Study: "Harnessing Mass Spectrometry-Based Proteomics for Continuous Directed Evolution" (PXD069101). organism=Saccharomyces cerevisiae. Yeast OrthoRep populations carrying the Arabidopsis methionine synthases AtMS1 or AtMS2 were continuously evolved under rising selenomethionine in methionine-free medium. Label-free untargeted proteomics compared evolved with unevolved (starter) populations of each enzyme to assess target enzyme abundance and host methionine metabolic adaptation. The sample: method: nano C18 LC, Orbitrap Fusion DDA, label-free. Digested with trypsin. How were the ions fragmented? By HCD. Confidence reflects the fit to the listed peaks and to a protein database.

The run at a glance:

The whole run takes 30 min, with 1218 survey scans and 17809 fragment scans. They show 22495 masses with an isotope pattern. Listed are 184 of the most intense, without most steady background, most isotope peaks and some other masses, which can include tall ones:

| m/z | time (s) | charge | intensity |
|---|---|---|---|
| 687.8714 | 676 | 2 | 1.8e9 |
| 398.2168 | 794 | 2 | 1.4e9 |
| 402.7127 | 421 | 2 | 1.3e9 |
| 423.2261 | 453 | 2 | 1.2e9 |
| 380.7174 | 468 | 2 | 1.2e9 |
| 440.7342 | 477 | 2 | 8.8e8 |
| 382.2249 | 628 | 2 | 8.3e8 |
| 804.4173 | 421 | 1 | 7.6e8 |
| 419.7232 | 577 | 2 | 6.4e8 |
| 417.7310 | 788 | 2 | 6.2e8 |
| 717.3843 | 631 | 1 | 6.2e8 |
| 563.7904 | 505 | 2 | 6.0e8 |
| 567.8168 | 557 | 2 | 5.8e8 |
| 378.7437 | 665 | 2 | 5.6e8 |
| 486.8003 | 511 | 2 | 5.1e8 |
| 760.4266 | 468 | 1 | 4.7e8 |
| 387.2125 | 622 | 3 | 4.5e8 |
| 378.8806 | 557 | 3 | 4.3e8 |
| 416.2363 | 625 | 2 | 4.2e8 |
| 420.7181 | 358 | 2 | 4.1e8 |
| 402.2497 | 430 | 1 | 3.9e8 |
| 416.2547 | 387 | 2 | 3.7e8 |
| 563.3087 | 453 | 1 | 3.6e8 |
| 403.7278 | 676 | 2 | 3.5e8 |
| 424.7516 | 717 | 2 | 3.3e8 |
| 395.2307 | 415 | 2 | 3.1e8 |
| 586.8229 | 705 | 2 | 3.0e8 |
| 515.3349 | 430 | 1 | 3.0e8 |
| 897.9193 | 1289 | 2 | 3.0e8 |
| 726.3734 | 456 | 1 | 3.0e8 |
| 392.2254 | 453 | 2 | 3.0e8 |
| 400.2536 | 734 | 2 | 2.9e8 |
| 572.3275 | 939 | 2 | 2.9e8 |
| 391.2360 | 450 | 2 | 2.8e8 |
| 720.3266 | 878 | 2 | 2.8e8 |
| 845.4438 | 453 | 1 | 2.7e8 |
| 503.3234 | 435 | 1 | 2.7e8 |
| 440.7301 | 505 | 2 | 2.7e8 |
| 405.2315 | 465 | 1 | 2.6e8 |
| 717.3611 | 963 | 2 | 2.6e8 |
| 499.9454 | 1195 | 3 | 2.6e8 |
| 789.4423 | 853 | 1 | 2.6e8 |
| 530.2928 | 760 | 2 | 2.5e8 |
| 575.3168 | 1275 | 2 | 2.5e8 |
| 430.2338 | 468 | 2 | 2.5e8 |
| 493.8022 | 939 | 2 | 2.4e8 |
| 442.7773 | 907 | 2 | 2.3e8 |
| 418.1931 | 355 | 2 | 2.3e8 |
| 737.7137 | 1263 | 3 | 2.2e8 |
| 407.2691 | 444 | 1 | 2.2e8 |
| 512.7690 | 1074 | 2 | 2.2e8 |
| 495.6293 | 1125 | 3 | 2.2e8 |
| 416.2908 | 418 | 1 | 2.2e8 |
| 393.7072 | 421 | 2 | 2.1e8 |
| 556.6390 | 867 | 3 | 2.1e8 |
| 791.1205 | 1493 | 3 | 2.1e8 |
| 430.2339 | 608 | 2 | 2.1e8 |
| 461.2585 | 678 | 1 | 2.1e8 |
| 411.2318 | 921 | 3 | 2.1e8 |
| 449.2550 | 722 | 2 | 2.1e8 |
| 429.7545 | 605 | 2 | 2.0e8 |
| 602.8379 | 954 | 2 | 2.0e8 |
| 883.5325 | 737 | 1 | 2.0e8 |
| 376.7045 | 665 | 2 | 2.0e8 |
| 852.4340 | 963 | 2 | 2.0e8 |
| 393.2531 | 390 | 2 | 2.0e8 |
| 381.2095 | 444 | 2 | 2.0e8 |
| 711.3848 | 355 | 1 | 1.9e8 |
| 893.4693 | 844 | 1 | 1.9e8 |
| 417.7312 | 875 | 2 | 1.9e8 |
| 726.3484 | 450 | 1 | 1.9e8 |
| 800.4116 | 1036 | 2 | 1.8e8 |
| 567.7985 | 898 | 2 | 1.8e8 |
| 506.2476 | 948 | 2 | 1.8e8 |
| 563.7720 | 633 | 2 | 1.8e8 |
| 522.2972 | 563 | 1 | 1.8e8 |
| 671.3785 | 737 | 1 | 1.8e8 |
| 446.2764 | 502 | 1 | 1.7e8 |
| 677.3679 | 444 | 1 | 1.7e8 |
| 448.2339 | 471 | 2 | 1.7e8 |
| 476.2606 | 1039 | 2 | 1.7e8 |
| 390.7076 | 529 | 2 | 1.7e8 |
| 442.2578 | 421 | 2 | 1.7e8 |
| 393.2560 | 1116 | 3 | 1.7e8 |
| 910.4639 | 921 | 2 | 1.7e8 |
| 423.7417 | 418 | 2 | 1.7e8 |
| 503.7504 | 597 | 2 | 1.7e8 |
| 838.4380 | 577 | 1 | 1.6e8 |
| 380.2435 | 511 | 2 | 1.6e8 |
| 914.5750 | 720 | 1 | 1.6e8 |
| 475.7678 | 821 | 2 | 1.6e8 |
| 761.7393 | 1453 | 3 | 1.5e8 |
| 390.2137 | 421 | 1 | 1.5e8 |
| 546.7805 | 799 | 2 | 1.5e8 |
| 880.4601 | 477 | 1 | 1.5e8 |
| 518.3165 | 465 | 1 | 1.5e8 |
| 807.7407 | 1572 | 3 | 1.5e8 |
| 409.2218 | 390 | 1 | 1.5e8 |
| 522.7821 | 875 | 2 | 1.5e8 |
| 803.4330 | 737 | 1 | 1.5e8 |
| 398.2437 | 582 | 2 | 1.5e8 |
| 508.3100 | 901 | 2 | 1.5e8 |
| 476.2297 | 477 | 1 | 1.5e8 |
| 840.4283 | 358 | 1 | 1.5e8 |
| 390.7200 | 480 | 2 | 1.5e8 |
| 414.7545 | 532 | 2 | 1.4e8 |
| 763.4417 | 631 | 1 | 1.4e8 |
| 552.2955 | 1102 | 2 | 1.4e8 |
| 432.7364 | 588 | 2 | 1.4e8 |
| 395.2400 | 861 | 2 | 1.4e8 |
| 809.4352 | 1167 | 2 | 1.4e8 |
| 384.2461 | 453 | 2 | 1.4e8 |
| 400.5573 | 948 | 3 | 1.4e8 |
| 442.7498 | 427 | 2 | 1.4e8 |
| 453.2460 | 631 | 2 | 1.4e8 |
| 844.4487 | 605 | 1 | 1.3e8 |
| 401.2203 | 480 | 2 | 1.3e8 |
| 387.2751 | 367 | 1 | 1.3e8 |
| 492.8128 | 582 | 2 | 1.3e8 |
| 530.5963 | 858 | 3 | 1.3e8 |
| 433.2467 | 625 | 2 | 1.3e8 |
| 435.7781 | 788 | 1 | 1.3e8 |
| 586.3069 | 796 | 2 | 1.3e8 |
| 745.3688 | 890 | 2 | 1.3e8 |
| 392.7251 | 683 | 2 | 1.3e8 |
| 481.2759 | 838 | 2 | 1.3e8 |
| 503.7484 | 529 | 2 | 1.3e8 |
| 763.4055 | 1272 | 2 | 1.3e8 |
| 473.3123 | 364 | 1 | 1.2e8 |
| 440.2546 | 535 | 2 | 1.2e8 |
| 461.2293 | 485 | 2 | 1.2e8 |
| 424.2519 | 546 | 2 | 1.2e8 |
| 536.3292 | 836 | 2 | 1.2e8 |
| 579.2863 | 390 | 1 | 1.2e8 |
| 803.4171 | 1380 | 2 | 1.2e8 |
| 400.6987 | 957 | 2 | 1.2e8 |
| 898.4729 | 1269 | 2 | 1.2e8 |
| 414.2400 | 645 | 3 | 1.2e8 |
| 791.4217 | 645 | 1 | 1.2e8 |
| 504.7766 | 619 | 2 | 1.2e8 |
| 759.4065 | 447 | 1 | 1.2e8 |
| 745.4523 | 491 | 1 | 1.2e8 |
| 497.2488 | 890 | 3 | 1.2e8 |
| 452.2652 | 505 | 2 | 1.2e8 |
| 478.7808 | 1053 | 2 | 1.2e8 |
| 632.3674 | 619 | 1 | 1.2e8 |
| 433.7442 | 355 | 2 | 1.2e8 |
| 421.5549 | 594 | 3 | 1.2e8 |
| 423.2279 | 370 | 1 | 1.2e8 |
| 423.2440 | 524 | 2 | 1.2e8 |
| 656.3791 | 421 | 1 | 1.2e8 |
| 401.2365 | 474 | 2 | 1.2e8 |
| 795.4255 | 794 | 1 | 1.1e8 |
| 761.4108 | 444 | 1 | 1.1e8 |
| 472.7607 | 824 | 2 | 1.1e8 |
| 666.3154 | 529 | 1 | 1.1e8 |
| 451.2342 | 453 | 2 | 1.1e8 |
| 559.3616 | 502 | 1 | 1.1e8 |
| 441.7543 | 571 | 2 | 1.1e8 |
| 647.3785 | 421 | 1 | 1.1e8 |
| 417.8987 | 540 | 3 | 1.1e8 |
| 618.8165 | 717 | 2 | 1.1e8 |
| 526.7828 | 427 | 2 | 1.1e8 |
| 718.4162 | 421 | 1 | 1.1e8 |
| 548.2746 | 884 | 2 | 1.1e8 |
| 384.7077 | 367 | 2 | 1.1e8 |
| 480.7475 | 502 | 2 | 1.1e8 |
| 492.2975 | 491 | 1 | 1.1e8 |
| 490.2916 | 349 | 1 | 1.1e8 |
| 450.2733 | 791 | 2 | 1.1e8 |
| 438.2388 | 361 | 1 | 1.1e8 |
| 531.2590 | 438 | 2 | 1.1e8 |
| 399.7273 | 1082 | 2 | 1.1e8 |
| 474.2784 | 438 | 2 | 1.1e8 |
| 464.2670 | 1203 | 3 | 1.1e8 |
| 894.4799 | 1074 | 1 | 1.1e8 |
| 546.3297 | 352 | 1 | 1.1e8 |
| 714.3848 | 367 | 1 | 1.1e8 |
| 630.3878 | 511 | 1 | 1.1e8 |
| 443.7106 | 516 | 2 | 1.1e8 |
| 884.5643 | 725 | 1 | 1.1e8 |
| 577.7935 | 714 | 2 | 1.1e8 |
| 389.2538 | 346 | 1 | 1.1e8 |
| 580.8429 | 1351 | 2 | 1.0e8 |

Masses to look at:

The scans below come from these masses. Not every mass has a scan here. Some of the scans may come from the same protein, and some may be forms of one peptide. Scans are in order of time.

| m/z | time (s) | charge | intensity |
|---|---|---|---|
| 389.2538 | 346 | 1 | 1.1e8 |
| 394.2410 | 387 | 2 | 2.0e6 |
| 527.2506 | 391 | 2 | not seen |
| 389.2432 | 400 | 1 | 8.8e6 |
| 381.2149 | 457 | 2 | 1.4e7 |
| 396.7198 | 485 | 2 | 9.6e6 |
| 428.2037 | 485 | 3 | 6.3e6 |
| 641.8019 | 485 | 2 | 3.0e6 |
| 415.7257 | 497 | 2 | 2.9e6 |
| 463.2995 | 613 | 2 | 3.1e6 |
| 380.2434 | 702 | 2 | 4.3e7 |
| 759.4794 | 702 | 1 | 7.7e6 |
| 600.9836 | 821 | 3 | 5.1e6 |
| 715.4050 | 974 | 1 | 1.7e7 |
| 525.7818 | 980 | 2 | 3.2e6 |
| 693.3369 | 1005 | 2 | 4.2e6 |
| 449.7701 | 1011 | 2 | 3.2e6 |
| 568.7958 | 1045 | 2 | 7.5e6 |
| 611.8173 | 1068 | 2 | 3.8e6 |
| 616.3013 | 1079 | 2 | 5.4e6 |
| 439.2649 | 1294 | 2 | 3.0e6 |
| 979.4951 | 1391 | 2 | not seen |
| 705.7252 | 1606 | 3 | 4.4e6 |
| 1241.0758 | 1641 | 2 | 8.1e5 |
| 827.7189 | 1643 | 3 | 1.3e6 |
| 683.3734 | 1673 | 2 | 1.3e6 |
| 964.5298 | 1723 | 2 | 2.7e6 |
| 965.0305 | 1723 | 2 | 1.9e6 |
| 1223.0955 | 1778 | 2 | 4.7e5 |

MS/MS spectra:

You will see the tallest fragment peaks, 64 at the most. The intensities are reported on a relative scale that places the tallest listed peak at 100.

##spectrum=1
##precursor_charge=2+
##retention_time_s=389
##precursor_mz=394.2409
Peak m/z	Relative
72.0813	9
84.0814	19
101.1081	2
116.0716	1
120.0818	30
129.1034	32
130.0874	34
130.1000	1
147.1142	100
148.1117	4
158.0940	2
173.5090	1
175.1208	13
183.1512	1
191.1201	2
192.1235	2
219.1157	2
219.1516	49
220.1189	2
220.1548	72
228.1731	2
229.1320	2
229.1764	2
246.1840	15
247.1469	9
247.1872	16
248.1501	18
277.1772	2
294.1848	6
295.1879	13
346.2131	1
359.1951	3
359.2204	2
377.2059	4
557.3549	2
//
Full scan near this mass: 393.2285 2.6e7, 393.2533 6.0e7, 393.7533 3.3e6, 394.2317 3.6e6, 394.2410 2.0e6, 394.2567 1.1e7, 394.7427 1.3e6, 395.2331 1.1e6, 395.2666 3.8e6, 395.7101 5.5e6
Ions assigned: 147.11 [y1], 130.09 [y1-NH3], 129.10 [y1-H2O], 84.08 [imm(K-NH3)], 72.08 [imm(V)], 101.11 [a1]
Peptide candidates:
  KELVGNK - uncertain, 60%

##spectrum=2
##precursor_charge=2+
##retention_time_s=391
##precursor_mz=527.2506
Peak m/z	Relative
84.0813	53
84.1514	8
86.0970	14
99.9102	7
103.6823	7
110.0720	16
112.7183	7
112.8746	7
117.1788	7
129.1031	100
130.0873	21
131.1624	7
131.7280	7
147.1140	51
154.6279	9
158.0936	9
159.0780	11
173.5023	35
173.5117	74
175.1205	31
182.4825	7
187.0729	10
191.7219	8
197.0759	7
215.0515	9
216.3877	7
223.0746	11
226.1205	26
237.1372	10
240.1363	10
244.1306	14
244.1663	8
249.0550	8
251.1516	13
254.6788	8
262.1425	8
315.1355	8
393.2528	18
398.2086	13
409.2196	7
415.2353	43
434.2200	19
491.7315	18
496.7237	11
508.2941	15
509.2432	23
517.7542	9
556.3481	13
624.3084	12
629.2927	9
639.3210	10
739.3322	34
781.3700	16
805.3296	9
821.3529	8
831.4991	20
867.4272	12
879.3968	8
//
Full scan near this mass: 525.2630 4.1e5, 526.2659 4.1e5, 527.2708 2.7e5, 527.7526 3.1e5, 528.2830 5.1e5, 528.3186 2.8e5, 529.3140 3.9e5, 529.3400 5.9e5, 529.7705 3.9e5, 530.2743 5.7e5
Ions assigned: 129.10 [y1-H2O], 84.08 [imm(K-NH3)], 147.11 [y1], 739.33 [y6], 130.09 [y1-NH3], 434.22 [y7^2+], 491.73 [y8^2+], 244.13 [y2-H2O], 867.43 [y7], 624.31 [y5], 159.08 [a2], 187.07 [b2], 629.29 [b6], 262.14 [y2]
Peptide candidates:
  ADKDAQYDK - secure, 99%

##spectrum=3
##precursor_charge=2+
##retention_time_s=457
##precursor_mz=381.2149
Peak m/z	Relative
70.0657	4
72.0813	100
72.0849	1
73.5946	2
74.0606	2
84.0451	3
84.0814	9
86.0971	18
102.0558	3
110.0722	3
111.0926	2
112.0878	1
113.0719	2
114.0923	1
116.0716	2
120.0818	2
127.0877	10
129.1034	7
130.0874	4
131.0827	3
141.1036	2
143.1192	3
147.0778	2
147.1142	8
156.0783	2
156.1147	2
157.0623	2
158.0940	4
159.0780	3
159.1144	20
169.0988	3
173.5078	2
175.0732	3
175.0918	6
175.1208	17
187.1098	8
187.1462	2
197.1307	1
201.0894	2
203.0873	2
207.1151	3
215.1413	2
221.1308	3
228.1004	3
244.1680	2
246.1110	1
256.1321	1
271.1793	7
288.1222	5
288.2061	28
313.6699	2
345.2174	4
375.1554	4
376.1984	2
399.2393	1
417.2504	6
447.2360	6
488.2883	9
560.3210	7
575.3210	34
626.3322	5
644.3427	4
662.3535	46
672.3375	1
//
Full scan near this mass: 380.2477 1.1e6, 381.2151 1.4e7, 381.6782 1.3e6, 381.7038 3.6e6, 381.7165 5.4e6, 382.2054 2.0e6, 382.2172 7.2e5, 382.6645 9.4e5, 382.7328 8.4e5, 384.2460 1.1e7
Ions assigned: 72.08 [imm(V)], 662.35 [y6], 575.32 [y5], 288.21 [y2], 159.11 [a2], 86.10 [imm(L/I)], 175.12 [y1], 488.29 [y4], 187.11 [b2], 271.18 [y2-NH3], 417.25 [y3], 288.12 [int. SAE], 158.09 [y1-NH3], 375.16 [int. SSAE], 644.34 [y6-H2O], 159.08 [int. SA], 102.06 [imm(E)], 169.10 [b2-H2O], 131.08 [int. SA-CO], 84.05 [imm(E-H2O)], 175.07 [int. SS], 228.10 [int. SSA-H2O], 201.09 [int. AE], 147.08 [int. SS-CO], 157.06 [int. SS-H2O], 112.09 [imm(R-NH3)], 399.24 [y3-H2O], 256.13 [b3-H2O], 246.11 [int. SSA]
Peptide candidates:
  VSSAEIR - secure, 99%

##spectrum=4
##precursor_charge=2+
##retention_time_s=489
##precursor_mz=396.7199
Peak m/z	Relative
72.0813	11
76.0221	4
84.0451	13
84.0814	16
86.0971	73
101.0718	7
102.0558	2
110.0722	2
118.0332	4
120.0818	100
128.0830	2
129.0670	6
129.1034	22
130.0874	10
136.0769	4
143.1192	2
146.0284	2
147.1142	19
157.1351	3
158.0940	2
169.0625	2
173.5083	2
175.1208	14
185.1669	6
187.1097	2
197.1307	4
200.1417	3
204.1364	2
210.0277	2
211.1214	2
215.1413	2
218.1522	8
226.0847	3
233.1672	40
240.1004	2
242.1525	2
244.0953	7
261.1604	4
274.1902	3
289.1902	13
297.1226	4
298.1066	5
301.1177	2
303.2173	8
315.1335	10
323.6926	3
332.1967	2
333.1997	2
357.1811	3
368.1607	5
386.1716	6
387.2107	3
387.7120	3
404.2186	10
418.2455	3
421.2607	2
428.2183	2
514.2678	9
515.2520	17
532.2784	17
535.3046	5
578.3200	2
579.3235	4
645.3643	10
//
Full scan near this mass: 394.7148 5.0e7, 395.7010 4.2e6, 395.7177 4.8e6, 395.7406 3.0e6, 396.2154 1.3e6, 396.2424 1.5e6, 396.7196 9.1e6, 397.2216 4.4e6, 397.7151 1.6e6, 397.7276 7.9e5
Ions assigned: 120.08 [imm(F)], 86.10 [imm(L/I)], 233.17 [a2], 129.10 [y1-H2O], 147.11 [y1], 532.28 [y5], 515.25 [y5-NH3], 84.08 [imm(K-NH3)], 289.19 [y3], 84.05 [imm(Q-NH3)], 315.13 [int. QDA], 130.09 [y1-NH3], 645.36 [y6], 404.22 [y4], 514.27 [y5-H2O], 218.15 [y2], 101.07 [imm(Q)], 244.10 [int. QD], 386.17 [int. QDAA], 261.16 [b2], 387.71 [p-H2O^2+], 200.14 [y2-H2O], 357.18 [int. IQD], 242.15 [int. IQ], 428.22 [int. IQDA]
Peptide candidates:
  FIQDAAK - secure, 99%

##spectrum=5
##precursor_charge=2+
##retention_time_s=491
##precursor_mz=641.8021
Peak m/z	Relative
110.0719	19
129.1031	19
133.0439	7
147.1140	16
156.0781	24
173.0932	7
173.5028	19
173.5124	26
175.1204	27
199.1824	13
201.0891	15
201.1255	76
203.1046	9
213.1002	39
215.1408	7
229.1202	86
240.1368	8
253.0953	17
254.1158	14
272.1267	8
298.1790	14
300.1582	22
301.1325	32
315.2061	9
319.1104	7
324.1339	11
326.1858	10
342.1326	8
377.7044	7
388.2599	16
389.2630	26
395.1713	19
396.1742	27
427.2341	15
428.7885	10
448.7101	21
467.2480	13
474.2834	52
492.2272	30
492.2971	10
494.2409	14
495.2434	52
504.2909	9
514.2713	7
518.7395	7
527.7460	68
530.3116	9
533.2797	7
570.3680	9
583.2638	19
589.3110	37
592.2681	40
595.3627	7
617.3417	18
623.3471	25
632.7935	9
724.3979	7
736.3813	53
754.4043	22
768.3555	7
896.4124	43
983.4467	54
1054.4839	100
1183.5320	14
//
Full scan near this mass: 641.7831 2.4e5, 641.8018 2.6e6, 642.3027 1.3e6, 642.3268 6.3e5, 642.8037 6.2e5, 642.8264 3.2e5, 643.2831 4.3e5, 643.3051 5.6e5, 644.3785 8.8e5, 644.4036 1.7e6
Ions assigned: 1054.48 [y9], 229.12 [b2], 201.13 [a2], 527.75 [y9^2+], 983.45 [y8], 736.38 [y6], 474.28 [y4], 896.41 [y7], 592.27 [y10^2+], 589.31 [y5], 492.23 [y8^2+], 175.12 [y1], 300.16 [b3], 448.71 [y7^2+], 583.26 [y10-H2O^2+], 201.09 [int. EA], 1183.53 [y10], 632.79 [p-H2O^2+], 133.04 [imm(C(cam))], 518.74 [y9-H2O^2+], 173.09 [int. EA-CO], 319.11 [int. ASC[+57.0215]]
Peptide candidates:
  VEASC[+57.0215]FDGNKR - secure, 99%

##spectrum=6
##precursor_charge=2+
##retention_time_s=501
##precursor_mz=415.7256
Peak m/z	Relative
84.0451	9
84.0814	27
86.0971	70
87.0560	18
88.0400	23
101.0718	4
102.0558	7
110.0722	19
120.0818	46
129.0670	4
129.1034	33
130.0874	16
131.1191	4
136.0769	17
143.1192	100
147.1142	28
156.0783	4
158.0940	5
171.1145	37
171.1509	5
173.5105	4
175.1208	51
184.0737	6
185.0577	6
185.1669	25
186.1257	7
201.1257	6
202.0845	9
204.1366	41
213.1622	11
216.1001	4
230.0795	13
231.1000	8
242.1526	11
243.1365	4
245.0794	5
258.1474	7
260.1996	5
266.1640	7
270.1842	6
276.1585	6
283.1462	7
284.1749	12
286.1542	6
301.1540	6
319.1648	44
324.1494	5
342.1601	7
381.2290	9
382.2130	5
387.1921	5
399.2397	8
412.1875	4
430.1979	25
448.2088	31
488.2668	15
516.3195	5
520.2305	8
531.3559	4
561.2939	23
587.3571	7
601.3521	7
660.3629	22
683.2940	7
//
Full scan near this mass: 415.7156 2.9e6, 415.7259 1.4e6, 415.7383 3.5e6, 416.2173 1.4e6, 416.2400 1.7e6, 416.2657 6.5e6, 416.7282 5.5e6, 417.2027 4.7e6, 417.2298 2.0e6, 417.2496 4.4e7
Ions assigned: 86.10 [imm(L/I)], 175.12 [y1], 87.06 [a1], 84.05 [imm(E-H2O)], 102.06 [imm(E)], 587.36 [y5], 158.09 [y1-NH3], 516.32 [y4], 216.10 [a2]
Peptide candidates:
  NEAEIVR - favoured, 65%

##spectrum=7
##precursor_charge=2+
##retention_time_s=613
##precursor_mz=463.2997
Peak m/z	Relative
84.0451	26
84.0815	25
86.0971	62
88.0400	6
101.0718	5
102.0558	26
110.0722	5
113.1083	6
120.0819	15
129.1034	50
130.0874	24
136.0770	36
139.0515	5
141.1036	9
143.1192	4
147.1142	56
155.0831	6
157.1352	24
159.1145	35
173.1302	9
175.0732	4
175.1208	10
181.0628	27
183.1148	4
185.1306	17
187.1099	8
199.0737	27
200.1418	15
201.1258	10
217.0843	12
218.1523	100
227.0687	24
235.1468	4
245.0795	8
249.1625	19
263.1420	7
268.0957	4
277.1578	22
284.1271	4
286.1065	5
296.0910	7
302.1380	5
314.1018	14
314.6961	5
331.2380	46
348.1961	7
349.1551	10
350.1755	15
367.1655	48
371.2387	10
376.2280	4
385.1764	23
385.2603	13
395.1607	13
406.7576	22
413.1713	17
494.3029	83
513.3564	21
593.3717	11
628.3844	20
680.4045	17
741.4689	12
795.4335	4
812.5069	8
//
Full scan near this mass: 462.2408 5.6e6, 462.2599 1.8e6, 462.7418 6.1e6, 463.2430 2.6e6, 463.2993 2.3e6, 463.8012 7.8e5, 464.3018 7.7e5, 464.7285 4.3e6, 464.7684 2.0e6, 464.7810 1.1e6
Ions assigned: 86.10 [imm(L/I)], 84.08 [imm(K-NH3)], 157.14 [a2], 406.76 [y7^2+], 513.36 [y4], 628.38 [y5], 185.13 [b2], 385.26 [y3], 741.47 [y6], 371.24 [y6^2+], 175.12 [y1], 812.51 [y7], 88.04 [imm(D)], 314.70 [y5^2+]
Peptide candidates:
  IAIDKPIR - secure, 99%
Another precursor seems to contribute: EDSVYLAK [z=2] - 147.11 [y1], 218.15 [y2], 245.08 [b2], 331.24 [y3], 494.30 [y4], 593.37 [y5], 680.40 [y6], 795.43 [y7]

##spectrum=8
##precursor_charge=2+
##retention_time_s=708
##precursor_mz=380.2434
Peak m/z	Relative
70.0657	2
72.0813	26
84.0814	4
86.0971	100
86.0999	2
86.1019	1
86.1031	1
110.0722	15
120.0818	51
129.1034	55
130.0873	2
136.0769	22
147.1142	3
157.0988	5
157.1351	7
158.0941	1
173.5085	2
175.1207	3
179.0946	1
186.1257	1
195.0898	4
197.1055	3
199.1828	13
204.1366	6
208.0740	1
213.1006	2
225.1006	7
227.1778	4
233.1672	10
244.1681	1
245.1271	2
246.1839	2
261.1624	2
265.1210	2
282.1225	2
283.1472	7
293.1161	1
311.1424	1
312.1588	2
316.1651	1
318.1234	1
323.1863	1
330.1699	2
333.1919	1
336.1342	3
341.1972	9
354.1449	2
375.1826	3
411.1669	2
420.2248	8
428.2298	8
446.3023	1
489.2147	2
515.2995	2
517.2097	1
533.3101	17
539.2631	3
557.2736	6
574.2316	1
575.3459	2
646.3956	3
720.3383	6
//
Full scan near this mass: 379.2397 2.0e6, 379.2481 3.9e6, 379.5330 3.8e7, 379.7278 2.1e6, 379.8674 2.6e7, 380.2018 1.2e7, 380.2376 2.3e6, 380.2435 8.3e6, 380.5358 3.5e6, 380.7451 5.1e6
Ions assigned: 86.10 [imm(L/I)], 533.31 [y5], 199.18 [a2], 420.22 [y4], 227.18 [b2], 646.40 [y6], 175.12 [y1], 245.13 [y2-NH3], 515.30 [y5-H2O], 333.19 [y3], 158.09 [y1-NH3], 316.17 [y3-NH3]
Peptide candidates:
  LLLSASR - probable, 85%

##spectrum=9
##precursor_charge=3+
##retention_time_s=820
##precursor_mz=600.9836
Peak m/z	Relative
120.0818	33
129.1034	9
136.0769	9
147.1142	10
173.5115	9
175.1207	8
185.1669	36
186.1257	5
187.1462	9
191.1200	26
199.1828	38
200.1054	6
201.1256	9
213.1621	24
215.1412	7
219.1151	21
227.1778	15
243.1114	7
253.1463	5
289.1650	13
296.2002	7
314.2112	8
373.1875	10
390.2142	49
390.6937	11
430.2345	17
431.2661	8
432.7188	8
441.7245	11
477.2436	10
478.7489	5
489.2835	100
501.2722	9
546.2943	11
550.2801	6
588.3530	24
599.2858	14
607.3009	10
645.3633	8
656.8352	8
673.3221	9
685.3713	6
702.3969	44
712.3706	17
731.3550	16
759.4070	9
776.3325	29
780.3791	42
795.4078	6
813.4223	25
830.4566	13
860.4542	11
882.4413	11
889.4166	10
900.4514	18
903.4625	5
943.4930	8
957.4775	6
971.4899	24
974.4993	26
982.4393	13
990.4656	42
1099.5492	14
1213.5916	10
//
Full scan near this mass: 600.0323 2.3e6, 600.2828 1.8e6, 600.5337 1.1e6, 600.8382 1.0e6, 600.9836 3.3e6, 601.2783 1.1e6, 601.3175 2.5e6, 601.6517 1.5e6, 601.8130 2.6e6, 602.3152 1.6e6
Ions assigned: 489.28 [y5], 390.21 [y4], 702.40 [y7], 813.42 [b7], 971.49 [b9], 588.35 [y6], 900.45 [b8], 712.37 [b6], 599.29 [b5], 1099.55 [b10], 830.46 [y8], 289.17 [y3], 441.72 [b8-H2O^2+], 882.44 [b8-H2O], 373.19 [b3], 477.24 [b9-H2O^2+], 1213.59 [b11], 607.30 [b11^2+], 187.15 [int. LT-CO], 201.13 [int. VT], 943.49 [a9], 656.84 [b12^2+], 175.12 [y1], 215.14 [int. LT], 243.11 [int. QN], 200.11 [int. AQ], 685.37 [y7-NH3], 795.41 [b7-H2O], 550.28 [b10^2+]
Peptide candidates:
  SERPELTSAQNVVTGGR - secure, 99%

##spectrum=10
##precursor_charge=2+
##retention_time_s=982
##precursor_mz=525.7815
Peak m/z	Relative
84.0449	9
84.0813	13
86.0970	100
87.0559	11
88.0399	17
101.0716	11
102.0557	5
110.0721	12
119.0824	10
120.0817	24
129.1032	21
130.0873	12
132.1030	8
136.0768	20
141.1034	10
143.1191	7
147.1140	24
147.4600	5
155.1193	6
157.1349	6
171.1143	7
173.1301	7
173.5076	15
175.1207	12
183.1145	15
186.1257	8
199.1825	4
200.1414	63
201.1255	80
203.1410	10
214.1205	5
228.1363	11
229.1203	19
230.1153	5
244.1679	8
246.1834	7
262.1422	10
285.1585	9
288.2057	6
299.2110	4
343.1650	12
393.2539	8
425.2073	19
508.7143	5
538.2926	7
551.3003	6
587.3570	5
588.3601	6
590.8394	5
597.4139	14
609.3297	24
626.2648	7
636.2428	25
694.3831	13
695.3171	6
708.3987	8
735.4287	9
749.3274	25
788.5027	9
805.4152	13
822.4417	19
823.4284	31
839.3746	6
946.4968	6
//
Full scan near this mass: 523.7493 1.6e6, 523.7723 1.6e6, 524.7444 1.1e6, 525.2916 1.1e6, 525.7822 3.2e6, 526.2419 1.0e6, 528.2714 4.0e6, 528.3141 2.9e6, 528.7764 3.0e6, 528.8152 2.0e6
Ions assigned: 86.10 [imm(L/I)], 201.13 [a2], 200.14 [int. LN-CO], 609.33 [y5], 147.11 [y1], 129.10 [y1-H2O], 136.08 [imm(Y)], 822.44 [y7], 425.21 [y3], 229.12 [b2], 88.04 [a1], 84.08 [imm(K-NH3)], 805.42 [y7-NH3], 343.17 [b3], 130.09 [y1-NH3], 87.06 [imm(N)], 228.14 [int. LN], 262.14 [y2], 285.16 [int. NVA], 708.40 [y6], 186.13 [int. NV-CO], 171.11 [int. VA], 538.29 [y4], 143.12 [int. VA-CO], 214.12 [int. NV]
Peptide candidates:
  DLNVAIYDK - secure, 99%

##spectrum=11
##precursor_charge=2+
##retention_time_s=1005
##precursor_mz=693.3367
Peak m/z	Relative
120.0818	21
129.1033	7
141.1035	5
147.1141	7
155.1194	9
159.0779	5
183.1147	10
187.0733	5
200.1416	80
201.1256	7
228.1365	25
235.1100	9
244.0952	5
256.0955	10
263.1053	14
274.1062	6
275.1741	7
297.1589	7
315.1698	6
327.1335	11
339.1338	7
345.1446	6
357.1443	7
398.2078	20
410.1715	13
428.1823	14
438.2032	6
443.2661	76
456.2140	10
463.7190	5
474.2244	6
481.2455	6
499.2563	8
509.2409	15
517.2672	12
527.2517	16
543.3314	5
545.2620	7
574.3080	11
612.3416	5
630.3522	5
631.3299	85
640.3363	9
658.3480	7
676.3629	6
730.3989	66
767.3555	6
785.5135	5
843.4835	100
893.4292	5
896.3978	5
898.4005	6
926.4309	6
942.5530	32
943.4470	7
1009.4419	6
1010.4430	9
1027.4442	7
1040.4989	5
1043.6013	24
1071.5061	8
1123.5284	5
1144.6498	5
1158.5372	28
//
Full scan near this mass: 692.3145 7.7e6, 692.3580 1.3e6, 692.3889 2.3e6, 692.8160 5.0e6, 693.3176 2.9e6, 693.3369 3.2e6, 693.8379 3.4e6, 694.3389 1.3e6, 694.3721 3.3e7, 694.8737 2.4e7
Ions assigned: 200.14 [a2], 1158.54 [y11], 228.14 [b2], 398.21 [y3], 527.25 [y10-H2O^2+], 256.10 [int. ASD-H2O], 1071.51 [y10], 297.16 [b3-H2O], 943.45 [y8], 315.17 [b3], 481.25 [int. ETLH], 274.11 [int. ASD], 612.34 [y5]
Peptide candidates:
  NISGASDETLHEL - favoured, 80%

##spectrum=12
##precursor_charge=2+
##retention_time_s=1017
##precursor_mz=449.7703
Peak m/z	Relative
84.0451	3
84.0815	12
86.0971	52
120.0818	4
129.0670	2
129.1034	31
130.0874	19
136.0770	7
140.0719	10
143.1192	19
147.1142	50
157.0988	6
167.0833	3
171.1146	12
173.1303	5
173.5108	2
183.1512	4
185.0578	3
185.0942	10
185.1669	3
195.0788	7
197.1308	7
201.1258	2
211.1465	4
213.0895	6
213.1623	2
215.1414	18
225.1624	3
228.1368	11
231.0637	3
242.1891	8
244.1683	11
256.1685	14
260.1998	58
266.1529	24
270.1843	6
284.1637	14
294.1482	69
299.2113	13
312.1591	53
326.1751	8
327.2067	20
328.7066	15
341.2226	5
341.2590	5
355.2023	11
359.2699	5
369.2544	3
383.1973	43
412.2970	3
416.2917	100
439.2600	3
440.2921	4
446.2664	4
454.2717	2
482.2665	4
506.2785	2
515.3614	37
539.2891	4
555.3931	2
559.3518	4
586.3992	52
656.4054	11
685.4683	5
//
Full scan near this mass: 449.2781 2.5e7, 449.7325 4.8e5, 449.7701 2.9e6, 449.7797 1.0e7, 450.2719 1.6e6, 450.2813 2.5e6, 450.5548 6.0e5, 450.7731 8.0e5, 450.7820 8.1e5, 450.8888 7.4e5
Ions assigned: 86.10 [imm(L/I)], 147.11 [y1], 129.10 [y1-H2O], 130.09 [y1-NH3], 84.08 [imm(K-NH3)], 244.17 [y2], 231.06 [b2], 555.39 [y5]
Peptide candidates:
  DDLVVLPK - uncertain, 60%

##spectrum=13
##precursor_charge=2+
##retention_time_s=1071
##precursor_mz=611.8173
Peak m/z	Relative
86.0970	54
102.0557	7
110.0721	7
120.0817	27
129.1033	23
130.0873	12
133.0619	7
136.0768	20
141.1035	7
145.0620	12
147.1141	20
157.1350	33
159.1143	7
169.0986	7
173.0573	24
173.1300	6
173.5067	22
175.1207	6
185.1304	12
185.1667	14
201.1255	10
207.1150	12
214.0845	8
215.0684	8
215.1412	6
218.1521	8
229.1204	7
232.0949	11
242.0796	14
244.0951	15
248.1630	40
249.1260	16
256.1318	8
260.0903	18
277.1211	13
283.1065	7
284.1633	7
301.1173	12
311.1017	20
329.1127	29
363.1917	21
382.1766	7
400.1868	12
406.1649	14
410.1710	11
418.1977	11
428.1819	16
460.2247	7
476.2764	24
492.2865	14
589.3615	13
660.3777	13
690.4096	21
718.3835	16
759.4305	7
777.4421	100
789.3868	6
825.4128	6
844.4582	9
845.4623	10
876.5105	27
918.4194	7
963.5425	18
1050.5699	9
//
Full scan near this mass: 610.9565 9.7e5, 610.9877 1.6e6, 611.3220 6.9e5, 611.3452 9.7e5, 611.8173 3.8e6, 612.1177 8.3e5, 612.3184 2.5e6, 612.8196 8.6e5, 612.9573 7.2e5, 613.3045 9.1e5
Ions assigned: 777.44 [y7], 86.10 [imm(L/I)], 248.16 [y2], 329.11 [b4-H2O], 876.51 [y8], 173.06 [b2], 476.28 [y4], 129.10 [y1-H2O], 363.19 [y3], 690.41 [y6], 147.11 [y1], 963.54 [y9], 260.09 [b3], 428.18 [b5-H2O], 242.08 [b3-H2O], 589.36 [y5], 145.06 [a2], 130.09 [y1-NH3], 232.09 [a3], 201.13 [int. LD-CO], 1050.57 [y10], 229.12 [int. LD], 759.43 [y7-H2O], 215.14 [int. TI]
Peptide candidates:
  N[+0.9840]GSSVSTILDTK - secure, 98%

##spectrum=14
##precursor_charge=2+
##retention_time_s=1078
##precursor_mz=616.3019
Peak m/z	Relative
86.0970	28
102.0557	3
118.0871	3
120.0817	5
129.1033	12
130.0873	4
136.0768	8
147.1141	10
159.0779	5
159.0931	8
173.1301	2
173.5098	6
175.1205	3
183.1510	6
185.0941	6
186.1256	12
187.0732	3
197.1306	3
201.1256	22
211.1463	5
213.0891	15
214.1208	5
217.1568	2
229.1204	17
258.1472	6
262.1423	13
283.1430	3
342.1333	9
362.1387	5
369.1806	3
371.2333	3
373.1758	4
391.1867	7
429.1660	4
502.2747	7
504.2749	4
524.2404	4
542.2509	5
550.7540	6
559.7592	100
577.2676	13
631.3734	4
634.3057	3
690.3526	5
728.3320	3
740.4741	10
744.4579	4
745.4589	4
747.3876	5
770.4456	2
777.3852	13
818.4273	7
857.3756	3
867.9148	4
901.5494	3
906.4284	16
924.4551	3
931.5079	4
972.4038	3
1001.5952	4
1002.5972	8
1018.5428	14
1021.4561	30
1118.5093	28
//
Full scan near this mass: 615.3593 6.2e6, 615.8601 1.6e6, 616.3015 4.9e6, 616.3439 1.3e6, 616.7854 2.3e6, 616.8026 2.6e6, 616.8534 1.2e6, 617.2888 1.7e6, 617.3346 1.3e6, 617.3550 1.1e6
Ions assigned: 559.76 [y9^2+], 1021.46 [y8], 1118.51 [y9], 86.10 [imm(L/I)], 201.13 [int. SL], 906.43 [y7], 213.09 [int. PD], 262.14 [y2], 777.39 [y6], 577.27 [y4], 129.10 [y1-H2O], 147.11 [y1], 342.13 [int. PDE], 159.09 [imm(W)], 391.19 [y3], 183.15 [a2], 185.09 [int. PD-CO], 550.75 [y9-H2O^2+], 542.25 [b5], 690.35 [y5], 211.15 [b2], 524.24 [b5-H2O], 373.18 [y3-H2O], 429.17 [int. PDES], 130.09 [y1-NH3], 728.33 [int. PDESLW], 102.06 [imm(E)], 173.13 [int. SL-CO]
Peptide candidates:
  IPDESLWEDK - secure, 99%

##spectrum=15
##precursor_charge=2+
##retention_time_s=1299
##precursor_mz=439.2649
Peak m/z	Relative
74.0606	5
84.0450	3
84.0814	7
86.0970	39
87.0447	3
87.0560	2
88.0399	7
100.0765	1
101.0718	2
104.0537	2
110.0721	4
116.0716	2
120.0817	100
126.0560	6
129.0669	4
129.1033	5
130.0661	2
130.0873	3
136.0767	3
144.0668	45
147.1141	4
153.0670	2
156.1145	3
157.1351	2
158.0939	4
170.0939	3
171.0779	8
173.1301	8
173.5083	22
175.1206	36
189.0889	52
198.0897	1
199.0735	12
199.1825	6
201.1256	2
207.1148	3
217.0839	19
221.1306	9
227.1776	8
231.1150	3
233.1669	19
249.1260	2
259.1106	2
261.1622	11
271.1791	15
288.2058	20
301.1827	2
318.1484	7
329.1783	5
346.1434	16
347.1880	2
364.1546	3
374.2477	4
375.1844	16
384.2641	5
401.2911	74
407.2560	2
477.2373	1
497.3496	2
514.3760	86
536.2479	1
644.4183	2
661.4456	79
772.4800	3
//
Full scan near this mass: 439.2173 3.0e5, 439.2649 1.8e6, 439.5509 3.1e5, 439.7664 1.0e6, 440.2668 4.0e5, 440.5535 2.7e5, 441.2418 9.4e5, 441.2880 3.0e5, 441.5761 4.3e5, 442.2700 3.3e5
Ions assigned: 120.08 [imm(F)], 514.38 [y4], 661.45 [y5], 401.29 [y3], 189.09 [a2], 86.10 [imm(L/I)], 175.12 [y1], 288.21 [y2], 233.17 [int. FL-CO], 217.08 [b2], 346.14 [b3-H2O], 271.18 [y2-NH3], 199.07 [b2-H2O], 261.16 [int. FL], 221.13 [int. TF-CO], 227.18 [int. LI], 88.04 [a1], 199.18 [int. LI-CO], 74.06 [imm(T)], 384.26 [y3-NH3], 374.25 [int. FLI], 158.09 [y1-NH3], 231.12 [int. TF-H2O], 364.15 [b3], 249.13 [int. TF], 497.35 [y4-NH3], 644.42 [y5-NH3], 477.24 [b4]
Peptide candidates:
  DTFLILR - secure, 99%

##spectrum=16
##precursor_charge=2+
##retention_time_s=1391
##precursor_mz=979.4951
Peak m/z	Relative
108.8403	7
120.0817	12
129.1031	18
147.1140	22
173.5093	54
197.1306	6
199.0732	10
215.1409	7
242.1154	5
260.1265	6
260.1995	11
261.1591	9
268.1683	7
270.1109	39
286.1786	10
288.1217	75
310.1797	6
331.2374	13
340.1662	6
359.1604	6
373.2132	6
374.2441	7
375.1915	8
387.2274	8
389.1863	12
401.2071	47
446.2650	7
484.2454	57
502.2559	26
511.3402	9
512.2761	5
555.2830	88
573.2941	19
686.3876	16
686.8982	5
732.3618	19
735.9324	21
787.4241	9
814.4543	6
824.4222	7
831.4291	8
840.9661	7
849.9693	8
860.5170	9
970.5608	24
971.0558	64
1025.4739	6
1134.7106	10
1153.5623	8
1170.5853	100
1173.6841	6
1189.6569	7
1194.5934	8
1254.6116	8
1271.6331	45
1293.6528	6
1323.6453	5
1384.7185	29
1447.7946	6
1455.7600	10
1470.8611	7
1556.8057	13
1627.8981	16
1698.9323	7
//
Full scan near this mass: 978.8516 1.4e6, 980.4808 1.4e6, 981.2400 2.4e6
Ions assigned: 147.11 [y1], 129.10 [y1-H2O], 120.08 [imm(F)], 261.16 [b2], 1194.59 [y10], 1293.65 [y11], 310.18 [y2]
Peptide candidates:
  LFQEFVNNDQVNSLYK - probable, 90%

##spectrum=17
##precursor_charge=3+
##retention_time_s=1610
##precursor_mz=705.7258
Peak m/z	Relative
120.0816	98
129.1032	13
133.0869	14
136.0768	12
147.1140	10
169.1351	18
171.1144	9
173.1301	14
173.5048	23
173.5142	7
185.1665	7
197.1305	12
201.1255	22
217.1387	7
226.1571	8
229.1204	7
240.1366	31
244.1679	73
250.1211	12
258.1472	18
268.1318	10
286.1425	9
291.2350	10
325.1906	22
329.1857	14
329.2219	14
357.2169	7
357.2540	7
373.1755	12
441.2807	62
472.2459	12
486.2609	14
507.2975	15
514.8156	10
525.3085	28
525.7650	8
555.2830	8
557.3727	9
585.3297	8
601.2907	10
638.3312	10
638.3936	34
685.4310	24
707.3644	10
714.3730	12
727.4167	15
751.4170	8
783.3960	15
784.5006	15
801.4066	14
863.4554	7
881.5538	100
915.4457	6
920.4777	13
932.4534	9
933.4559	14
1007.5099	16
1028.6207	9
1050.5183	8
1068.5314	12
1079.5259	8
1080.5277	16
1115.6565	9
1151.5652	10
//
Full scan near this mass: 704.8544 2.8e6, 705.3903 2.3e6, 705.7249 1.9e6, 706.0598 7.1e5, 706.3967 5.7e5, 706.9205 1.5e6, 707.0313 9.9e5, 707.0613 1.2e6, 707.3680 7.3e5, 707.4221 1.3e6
Ions assigned: no assignments
Peptide candidates: unassigned

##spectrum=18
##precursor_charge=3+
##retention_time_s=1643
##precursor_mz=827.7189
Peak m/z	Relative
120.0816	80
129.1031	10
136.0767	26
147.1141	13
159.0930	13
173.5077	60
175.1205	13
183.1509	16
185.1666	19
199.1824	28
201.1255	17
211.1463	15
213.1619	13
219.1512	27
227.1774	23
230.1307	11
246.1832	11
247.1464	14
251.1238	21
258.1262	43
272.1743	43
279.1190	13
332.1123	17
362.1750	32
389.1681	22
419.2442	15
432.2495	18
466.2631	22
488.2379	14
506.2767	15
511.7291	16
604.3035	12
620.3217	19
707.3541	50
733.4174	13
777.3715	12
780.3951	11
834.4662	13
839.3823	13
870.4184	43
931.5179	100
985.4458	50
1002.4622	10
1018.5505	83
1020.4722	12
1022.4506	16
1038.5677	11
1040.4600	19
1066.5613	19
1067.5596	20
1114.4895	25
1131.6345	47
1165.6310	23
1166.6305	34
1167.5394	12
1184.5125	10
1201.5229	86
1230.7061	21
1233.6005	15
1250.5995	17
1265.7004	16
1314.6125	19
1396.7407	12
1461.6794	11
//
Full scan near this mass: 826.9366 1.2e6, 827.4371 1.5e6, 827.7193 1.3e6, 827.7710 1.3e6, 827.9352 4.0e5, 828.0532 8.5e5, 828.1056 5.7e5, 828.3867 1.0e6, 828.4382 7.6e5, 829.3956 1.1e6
Ions assigned: 1201.52 [y10], 120.08 [imm(F)], 985.45 [y8], 707.35 [y6], 870.42 [y7], 272.17 [y2], 362.18 [b3], 219.15 [a2], 136.08 [imm(Y)], 1114.49 [y9], 620.32 [y5], 1314.61 [y11], 332.11 [int. SED], 506.28 [y4], 419.24 [y3], 247.15 [b2], 175.12 [y1], 1020.47 [b9], 1167.54 [b10], 604.30 [b5], 1461.68 [y12], 1002.46 [b9-H2O]
Peptide candidates:
  VFDIENSSQFLSEDYSNSFPR - secure, 99%

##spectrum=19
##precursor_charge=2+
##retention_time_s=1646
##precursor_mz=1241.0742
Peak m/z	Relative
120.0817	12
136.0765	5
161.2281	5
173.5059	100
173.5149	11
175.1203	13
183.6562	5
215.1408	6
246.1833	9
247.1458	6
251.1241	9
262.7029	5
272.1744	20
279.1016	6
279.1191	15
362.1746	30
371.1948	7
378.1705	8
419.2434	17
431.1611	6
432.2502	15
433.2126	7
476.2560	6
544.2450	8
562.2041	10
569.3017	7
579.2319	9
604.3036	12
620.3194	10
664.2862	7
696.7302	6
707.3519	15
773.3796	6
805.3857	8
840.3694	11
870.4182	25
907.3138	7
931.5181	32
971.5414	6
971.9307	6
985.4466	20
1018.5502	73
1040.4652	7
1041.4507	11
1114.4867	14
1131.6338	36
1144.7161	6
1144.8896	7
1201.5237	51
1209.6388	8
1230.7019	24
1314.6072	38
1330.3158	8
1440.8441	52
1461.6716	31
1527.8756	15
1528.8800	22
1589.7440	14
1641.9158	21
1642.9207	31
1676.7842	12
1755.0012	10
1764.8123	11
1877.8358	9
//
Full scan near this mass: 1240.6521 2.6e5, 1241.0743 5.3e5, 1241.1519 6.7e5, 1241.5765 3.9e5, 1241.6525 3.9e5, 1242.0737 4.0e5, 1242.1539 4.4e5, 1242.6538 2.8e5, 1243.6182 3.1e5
Same neutral mass as scan 18, in a different charge state and at about the same time. Shared peaks include that scan's y5, y6, y7, y8, y9, y10, y11 and y12.
Ions assigned: 1201.52 [y10], 1314.61 [y11], 1461.67 [y12], 362.17 [b3], 870.42 [y7], 272.17 [y2], 985.45 [y8], 419.24 [y3], 707.35 [y6], 1589.74 [y13], 1114.49 [y9], 175.12 [y1], 604.30 [b5], 120.08 [imm(F)], 1676.78 [y14], 620.32 [y5], 1877.84 [y16], 805.39 [b7], 476.26 [int. SQFL], 247.15 [b2], 136.08 [imm(Y)]
Peptide candidates:
  VFDIENSSQFLSEDYSNSFPR - secure, 99%

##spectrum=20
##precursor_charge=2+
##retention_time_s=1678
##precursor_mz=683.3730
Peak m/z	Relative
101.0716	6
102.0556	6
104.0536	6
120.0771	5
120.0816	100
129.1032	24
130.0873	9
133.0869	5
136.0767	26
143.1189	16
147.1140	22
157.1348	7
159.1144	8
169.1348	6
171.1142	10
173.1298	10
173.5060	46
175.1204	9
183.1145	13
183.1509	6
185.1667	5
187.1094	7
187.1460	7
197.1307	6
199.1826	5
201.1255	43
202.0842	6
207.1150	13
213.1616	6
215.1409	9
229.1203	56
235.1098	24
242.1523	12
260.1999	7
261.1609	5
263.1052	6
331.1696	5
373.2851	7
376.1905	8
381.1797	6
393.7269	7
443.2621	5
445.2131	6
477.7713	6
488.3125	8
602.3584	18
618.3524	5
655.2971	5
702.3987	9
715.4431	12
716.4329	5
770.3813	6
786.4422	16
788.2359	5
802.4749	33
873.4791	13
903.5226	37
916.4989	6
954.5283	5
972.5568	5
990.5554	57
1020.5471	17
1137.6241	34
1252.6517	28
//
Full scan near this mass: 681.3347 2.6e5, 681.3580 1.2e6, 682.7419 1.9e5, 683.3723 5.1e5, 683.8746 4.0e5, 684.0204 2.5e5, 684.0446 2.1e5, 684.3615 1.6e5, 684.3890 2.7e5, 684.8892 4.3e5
Ions assigned: 120.08 [imm(F)], 990.56 [y9], 229.12 [b2], 201.13 [a2], 903.52 [y8], 1137.62 [y10], 802.47 [y7], 1252.65 [y11], 235.11 [int. FS], 129.10 [y1-H2O], 147.11 [y1], 602.36 [y5], 207.12 [int. FS-CO], 715.44 [y6], 130.09 [y1-NH3], 488.31 [y4], 376.19 [b3], 260.20 [y2], 373.29 [y3], 445.21 [b4-H2O], 263.11 [int. DF], 443.26 [y8-H2O^2+]
Peptide candidates:
  IDFSTSLNDLLK - secure, 99%

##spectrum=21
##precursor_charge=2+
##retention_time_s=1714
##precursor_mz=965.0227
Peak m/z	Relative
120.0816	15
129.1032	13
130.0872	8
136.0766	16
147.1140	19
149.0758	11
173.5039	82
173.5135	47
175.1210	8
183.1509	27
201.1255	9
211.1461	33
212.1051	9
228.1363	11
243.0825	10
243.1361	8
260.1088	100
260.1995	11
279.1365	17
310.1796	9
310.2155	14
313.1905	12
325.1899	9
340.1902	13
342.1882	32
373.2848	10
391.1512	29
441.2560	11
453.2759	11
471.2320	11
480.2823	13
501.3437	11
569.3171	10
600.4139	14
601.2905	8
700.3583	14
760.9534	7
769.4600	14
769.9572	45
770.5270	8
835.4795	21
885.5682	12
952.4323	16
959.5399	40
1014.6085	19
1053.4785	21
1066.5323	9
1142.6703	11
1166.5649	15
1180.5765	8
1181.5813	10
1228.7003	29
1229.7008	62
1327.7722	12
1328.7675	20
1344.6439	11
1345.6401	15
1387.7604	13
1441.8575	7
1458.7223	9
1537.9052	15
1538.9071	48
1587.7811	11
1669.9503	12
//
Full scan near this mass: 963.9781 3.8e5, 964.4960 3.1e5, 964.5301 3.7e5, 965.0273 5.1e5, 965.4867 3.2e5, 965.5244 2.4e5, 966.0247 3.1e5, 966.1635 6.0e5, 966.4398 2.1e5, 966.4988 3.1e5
Ions assigned: 260.11 [b2], 1229.70 [y11], 1538.91 [y14], 769.96 [y14^2+], 342.19 [int. MPL], 391.15 [b3], 835.48 [y15^2+], 1328.77 [y12], 147.11 [y1], 1014.61 [y9], 600.41 [y5], 700.36 [b6], 310.22 [int. PLV], 129.10 [y1-H2O], 1669.95 [y15], 1142.67 [y10], 501.34 [y4], 441.26 [int. MPLV], 260.20 [y2], 373.28 [y3], 243.08 [b2-NH3], 130.09 [y1-NH3], 770.53 [y7], 601.29 [b5], 1441.86 [y13], 760.95 [y14-H2O^2+]
Peptide candidates:
  MQMPLVSQEN[+0.9840]GIVQLLK - secure, 99%

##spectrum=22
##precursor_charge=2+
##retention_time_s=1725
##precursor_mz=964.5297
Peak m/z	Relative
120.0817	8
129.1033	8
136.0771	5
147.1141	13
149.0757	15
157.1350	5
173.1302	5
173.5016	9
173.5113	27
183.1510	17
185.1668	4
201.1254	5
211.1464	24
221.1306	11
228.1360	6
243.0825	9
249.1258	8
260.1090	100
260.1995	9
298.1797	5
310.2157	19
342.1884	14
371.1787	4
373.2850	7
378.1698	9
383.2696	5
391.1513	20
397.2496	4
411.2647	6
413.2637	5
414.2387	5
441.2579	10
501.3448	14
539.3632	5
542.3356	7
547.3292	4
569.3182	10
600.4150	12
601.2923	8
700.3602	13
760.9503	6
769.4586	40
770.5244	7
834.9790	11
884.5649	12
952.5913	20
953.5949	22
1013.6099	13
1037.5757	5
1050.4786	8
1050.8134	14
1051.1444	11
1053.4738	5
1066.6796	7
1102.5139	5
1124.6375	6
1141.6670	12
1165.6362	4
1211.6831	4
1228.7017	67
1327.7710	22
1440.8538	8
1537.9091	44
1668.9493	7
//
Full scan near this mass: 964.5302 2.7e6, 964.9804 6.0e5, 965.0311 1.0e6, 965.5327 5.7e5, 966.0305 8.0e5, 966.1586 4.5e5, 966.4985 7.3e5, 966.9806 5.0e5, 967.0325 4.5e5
Compared with scan 21, the neutral mass is about 0.99 Da lighter. The peaks in common include scan 21's b5, b6, y1, y2, y3, y4, y5 and y7. Moved by the same mass: scan 21's y9 to 1013.61, y10 to 1141.67, y11 to 1228.70, y12 to 1327.77, y13 to 1440.85.
Ions assigned: 260.11 [b2], 1228.70 [y11], 1537.91 [y14], 769.46 [y14^2+], 211.15 [int. PL], 1327.77 [y12], 391.15 [b3], 310.22 [int. PLV], 183.15 [int. PL-CO], 342.19 [int. MPL], 501.34 [y4], 1013.61 [y9], 700.36 [b6], 147.11 [y1], 600.42 [y5], 884.56 [y8], 1141.67 [y10], 834.98 [y15^2+], 441.26 [int. MPLV], 243.08 [b2-NH3], 260.20 [y2], 601.29 [b5], 129.10 [y1-H2O], 1440.85 [y13], 770.52 [y7], 373.29 [y3], 1668.95 [y15], 760.95 [y14-NH3^2+], 1124.64 [y10-NH3], 228.14 [int. VQ], 397.25 [int. PLVS], 1211.68 [y11-NH3]
Peptide candidates:
  MQMPLVSQENGIVQLLK - secure, 99%

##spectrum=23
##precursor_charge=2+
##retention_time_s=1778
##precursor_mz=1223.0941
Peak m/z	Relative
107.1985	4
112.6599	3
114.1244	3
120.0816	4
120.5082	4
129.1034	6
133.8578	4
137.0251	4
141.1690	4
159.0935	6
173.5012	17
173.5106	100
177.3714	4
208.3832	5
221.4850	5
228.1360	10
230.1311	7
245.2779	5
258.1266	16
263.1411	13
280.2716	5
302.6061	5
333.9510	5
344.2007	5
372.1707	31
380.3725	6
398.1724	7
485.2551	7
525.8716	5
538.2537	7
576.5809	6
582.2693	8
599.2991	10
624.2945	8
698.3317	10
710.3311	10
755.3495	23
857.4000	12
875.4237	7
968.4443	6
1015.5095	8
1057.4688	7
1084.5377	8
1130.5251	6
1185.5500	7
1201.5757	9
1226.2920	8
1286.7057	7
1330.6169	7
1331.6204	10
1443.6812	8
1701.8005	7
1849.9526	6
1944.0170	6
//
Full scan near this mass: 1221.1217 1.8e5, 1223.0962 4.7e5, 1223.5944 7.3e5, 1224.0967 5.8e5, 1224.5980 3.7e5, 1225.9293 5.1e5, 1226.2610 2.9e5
Ions assigned: 372.17 [b3], 755.35 [y7], 258.13 [b2], 857.40 [b7-NH3], 698.33 [y6], 710.33 [b6-NH3], 228.14 [y2-H2O], 1331.62 [y12 iso1], 599.30 [b5], 1201.58 [y11], 1443.68 [y13], 1015.51 [y9], 582.27 [b5-NH3], 1701.80 [y15-NH3], 1330.62 [y12], 230.13 [a2], 485.26 [b4], 1130.53 [y10], 159.09 [imm(W)], 120.08 [imm(F)]
Peptide candidates:
  AWNLNQFQIEADFIGHNSNIN - secure, 99%

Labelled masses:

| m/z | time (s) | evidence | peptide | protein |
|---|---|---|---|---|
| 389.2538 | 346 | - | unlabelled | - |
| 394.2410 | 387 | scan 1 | KELVGNK (uncertain) | SRV2, if the peptide is right |
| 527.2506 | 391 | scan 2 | ADKDAQYDK | ACO2 |
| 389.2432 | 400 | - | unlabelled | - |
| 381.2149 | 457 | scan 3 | VSSAEIR | ACC1 |
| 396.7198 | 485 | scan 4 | FIQDAAK | TRP5 |
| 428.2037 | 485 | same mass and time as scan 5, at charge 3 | VEASC[+57.0215]FDGNKR | TIF11 |
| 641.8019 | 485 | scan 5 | VEASC[+57.0215]FDGNKR | TIF11 |
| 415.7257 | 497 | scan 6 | NEAEIVR (uncertain) | MAM33, if the peptide is right |
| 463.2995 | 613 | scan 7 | IAIDKPIR | ALD5 |
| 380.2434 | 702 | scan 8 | LLLSASR | ASC1 |
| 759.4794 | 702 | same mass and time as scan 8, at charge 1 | LLLSASR | ASC1 |
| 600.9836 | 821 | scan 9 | SERPELTSAQNVVTGGR | AIM45 |
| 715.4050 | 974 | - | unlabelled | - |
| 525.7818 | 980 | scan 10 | DLNVAIYDK | ADH4 |
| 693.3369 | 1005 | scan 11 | NISGASDETLHEL (uncertain) | SER1, if the peptide is right |
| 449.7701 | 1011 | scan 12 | DDLVVLPK (uncertain) | NMD3, if the peptide is right |
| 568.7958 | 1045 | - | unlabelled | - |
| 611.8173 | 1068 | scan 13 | N[+0.9840]GSSVSTILDTK | MIC10 |
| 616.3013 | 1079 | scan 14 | IPDESLWEDK | SER1 |
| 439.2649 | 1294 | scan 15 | DTFLILR | ARO3 |
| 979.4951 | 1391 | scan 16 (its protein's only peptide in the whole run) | LFQEFVNNDQVNSLYK | MNN4 (rests on one peptide) |
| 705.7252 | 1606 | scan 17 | unlabelled | - |
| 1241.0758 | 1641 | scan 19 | VFDIENSSQFLSEDYSNSFPR | GCV2 |
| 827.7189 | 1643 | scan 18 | VFDIENSSQFLSEDYSNSFPR | GCV2 |
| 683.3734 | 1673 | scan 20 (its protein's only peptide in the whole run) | IDFSTSLNDLLK | ABZ2 (rests on one peptide) |
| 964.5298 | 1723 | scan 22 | MQMPLVSQENGIVQLLK | ACC1 |
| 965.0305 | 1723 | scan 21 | MQMPLVSQEN[+0.9840]GIVQLLK | ACC1 |
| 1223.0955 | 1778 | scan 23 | AWNLNQFQIEADFIGHNSNIN | ASC1 |

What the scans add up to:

- Scans 3, 21 and 22: 2 peptides of Acetyl-CoA carboxylase (ACC1, Q00955). These scans cover residues 736-752 and 1420-1426 of its 2233 residues.
- Scans 8 and 23: 2 peptides of Small ribosomal subunit protein RACK1 (ASC1, P38011). These scans cover residues 32-38 and 180-200 of its 319 residues.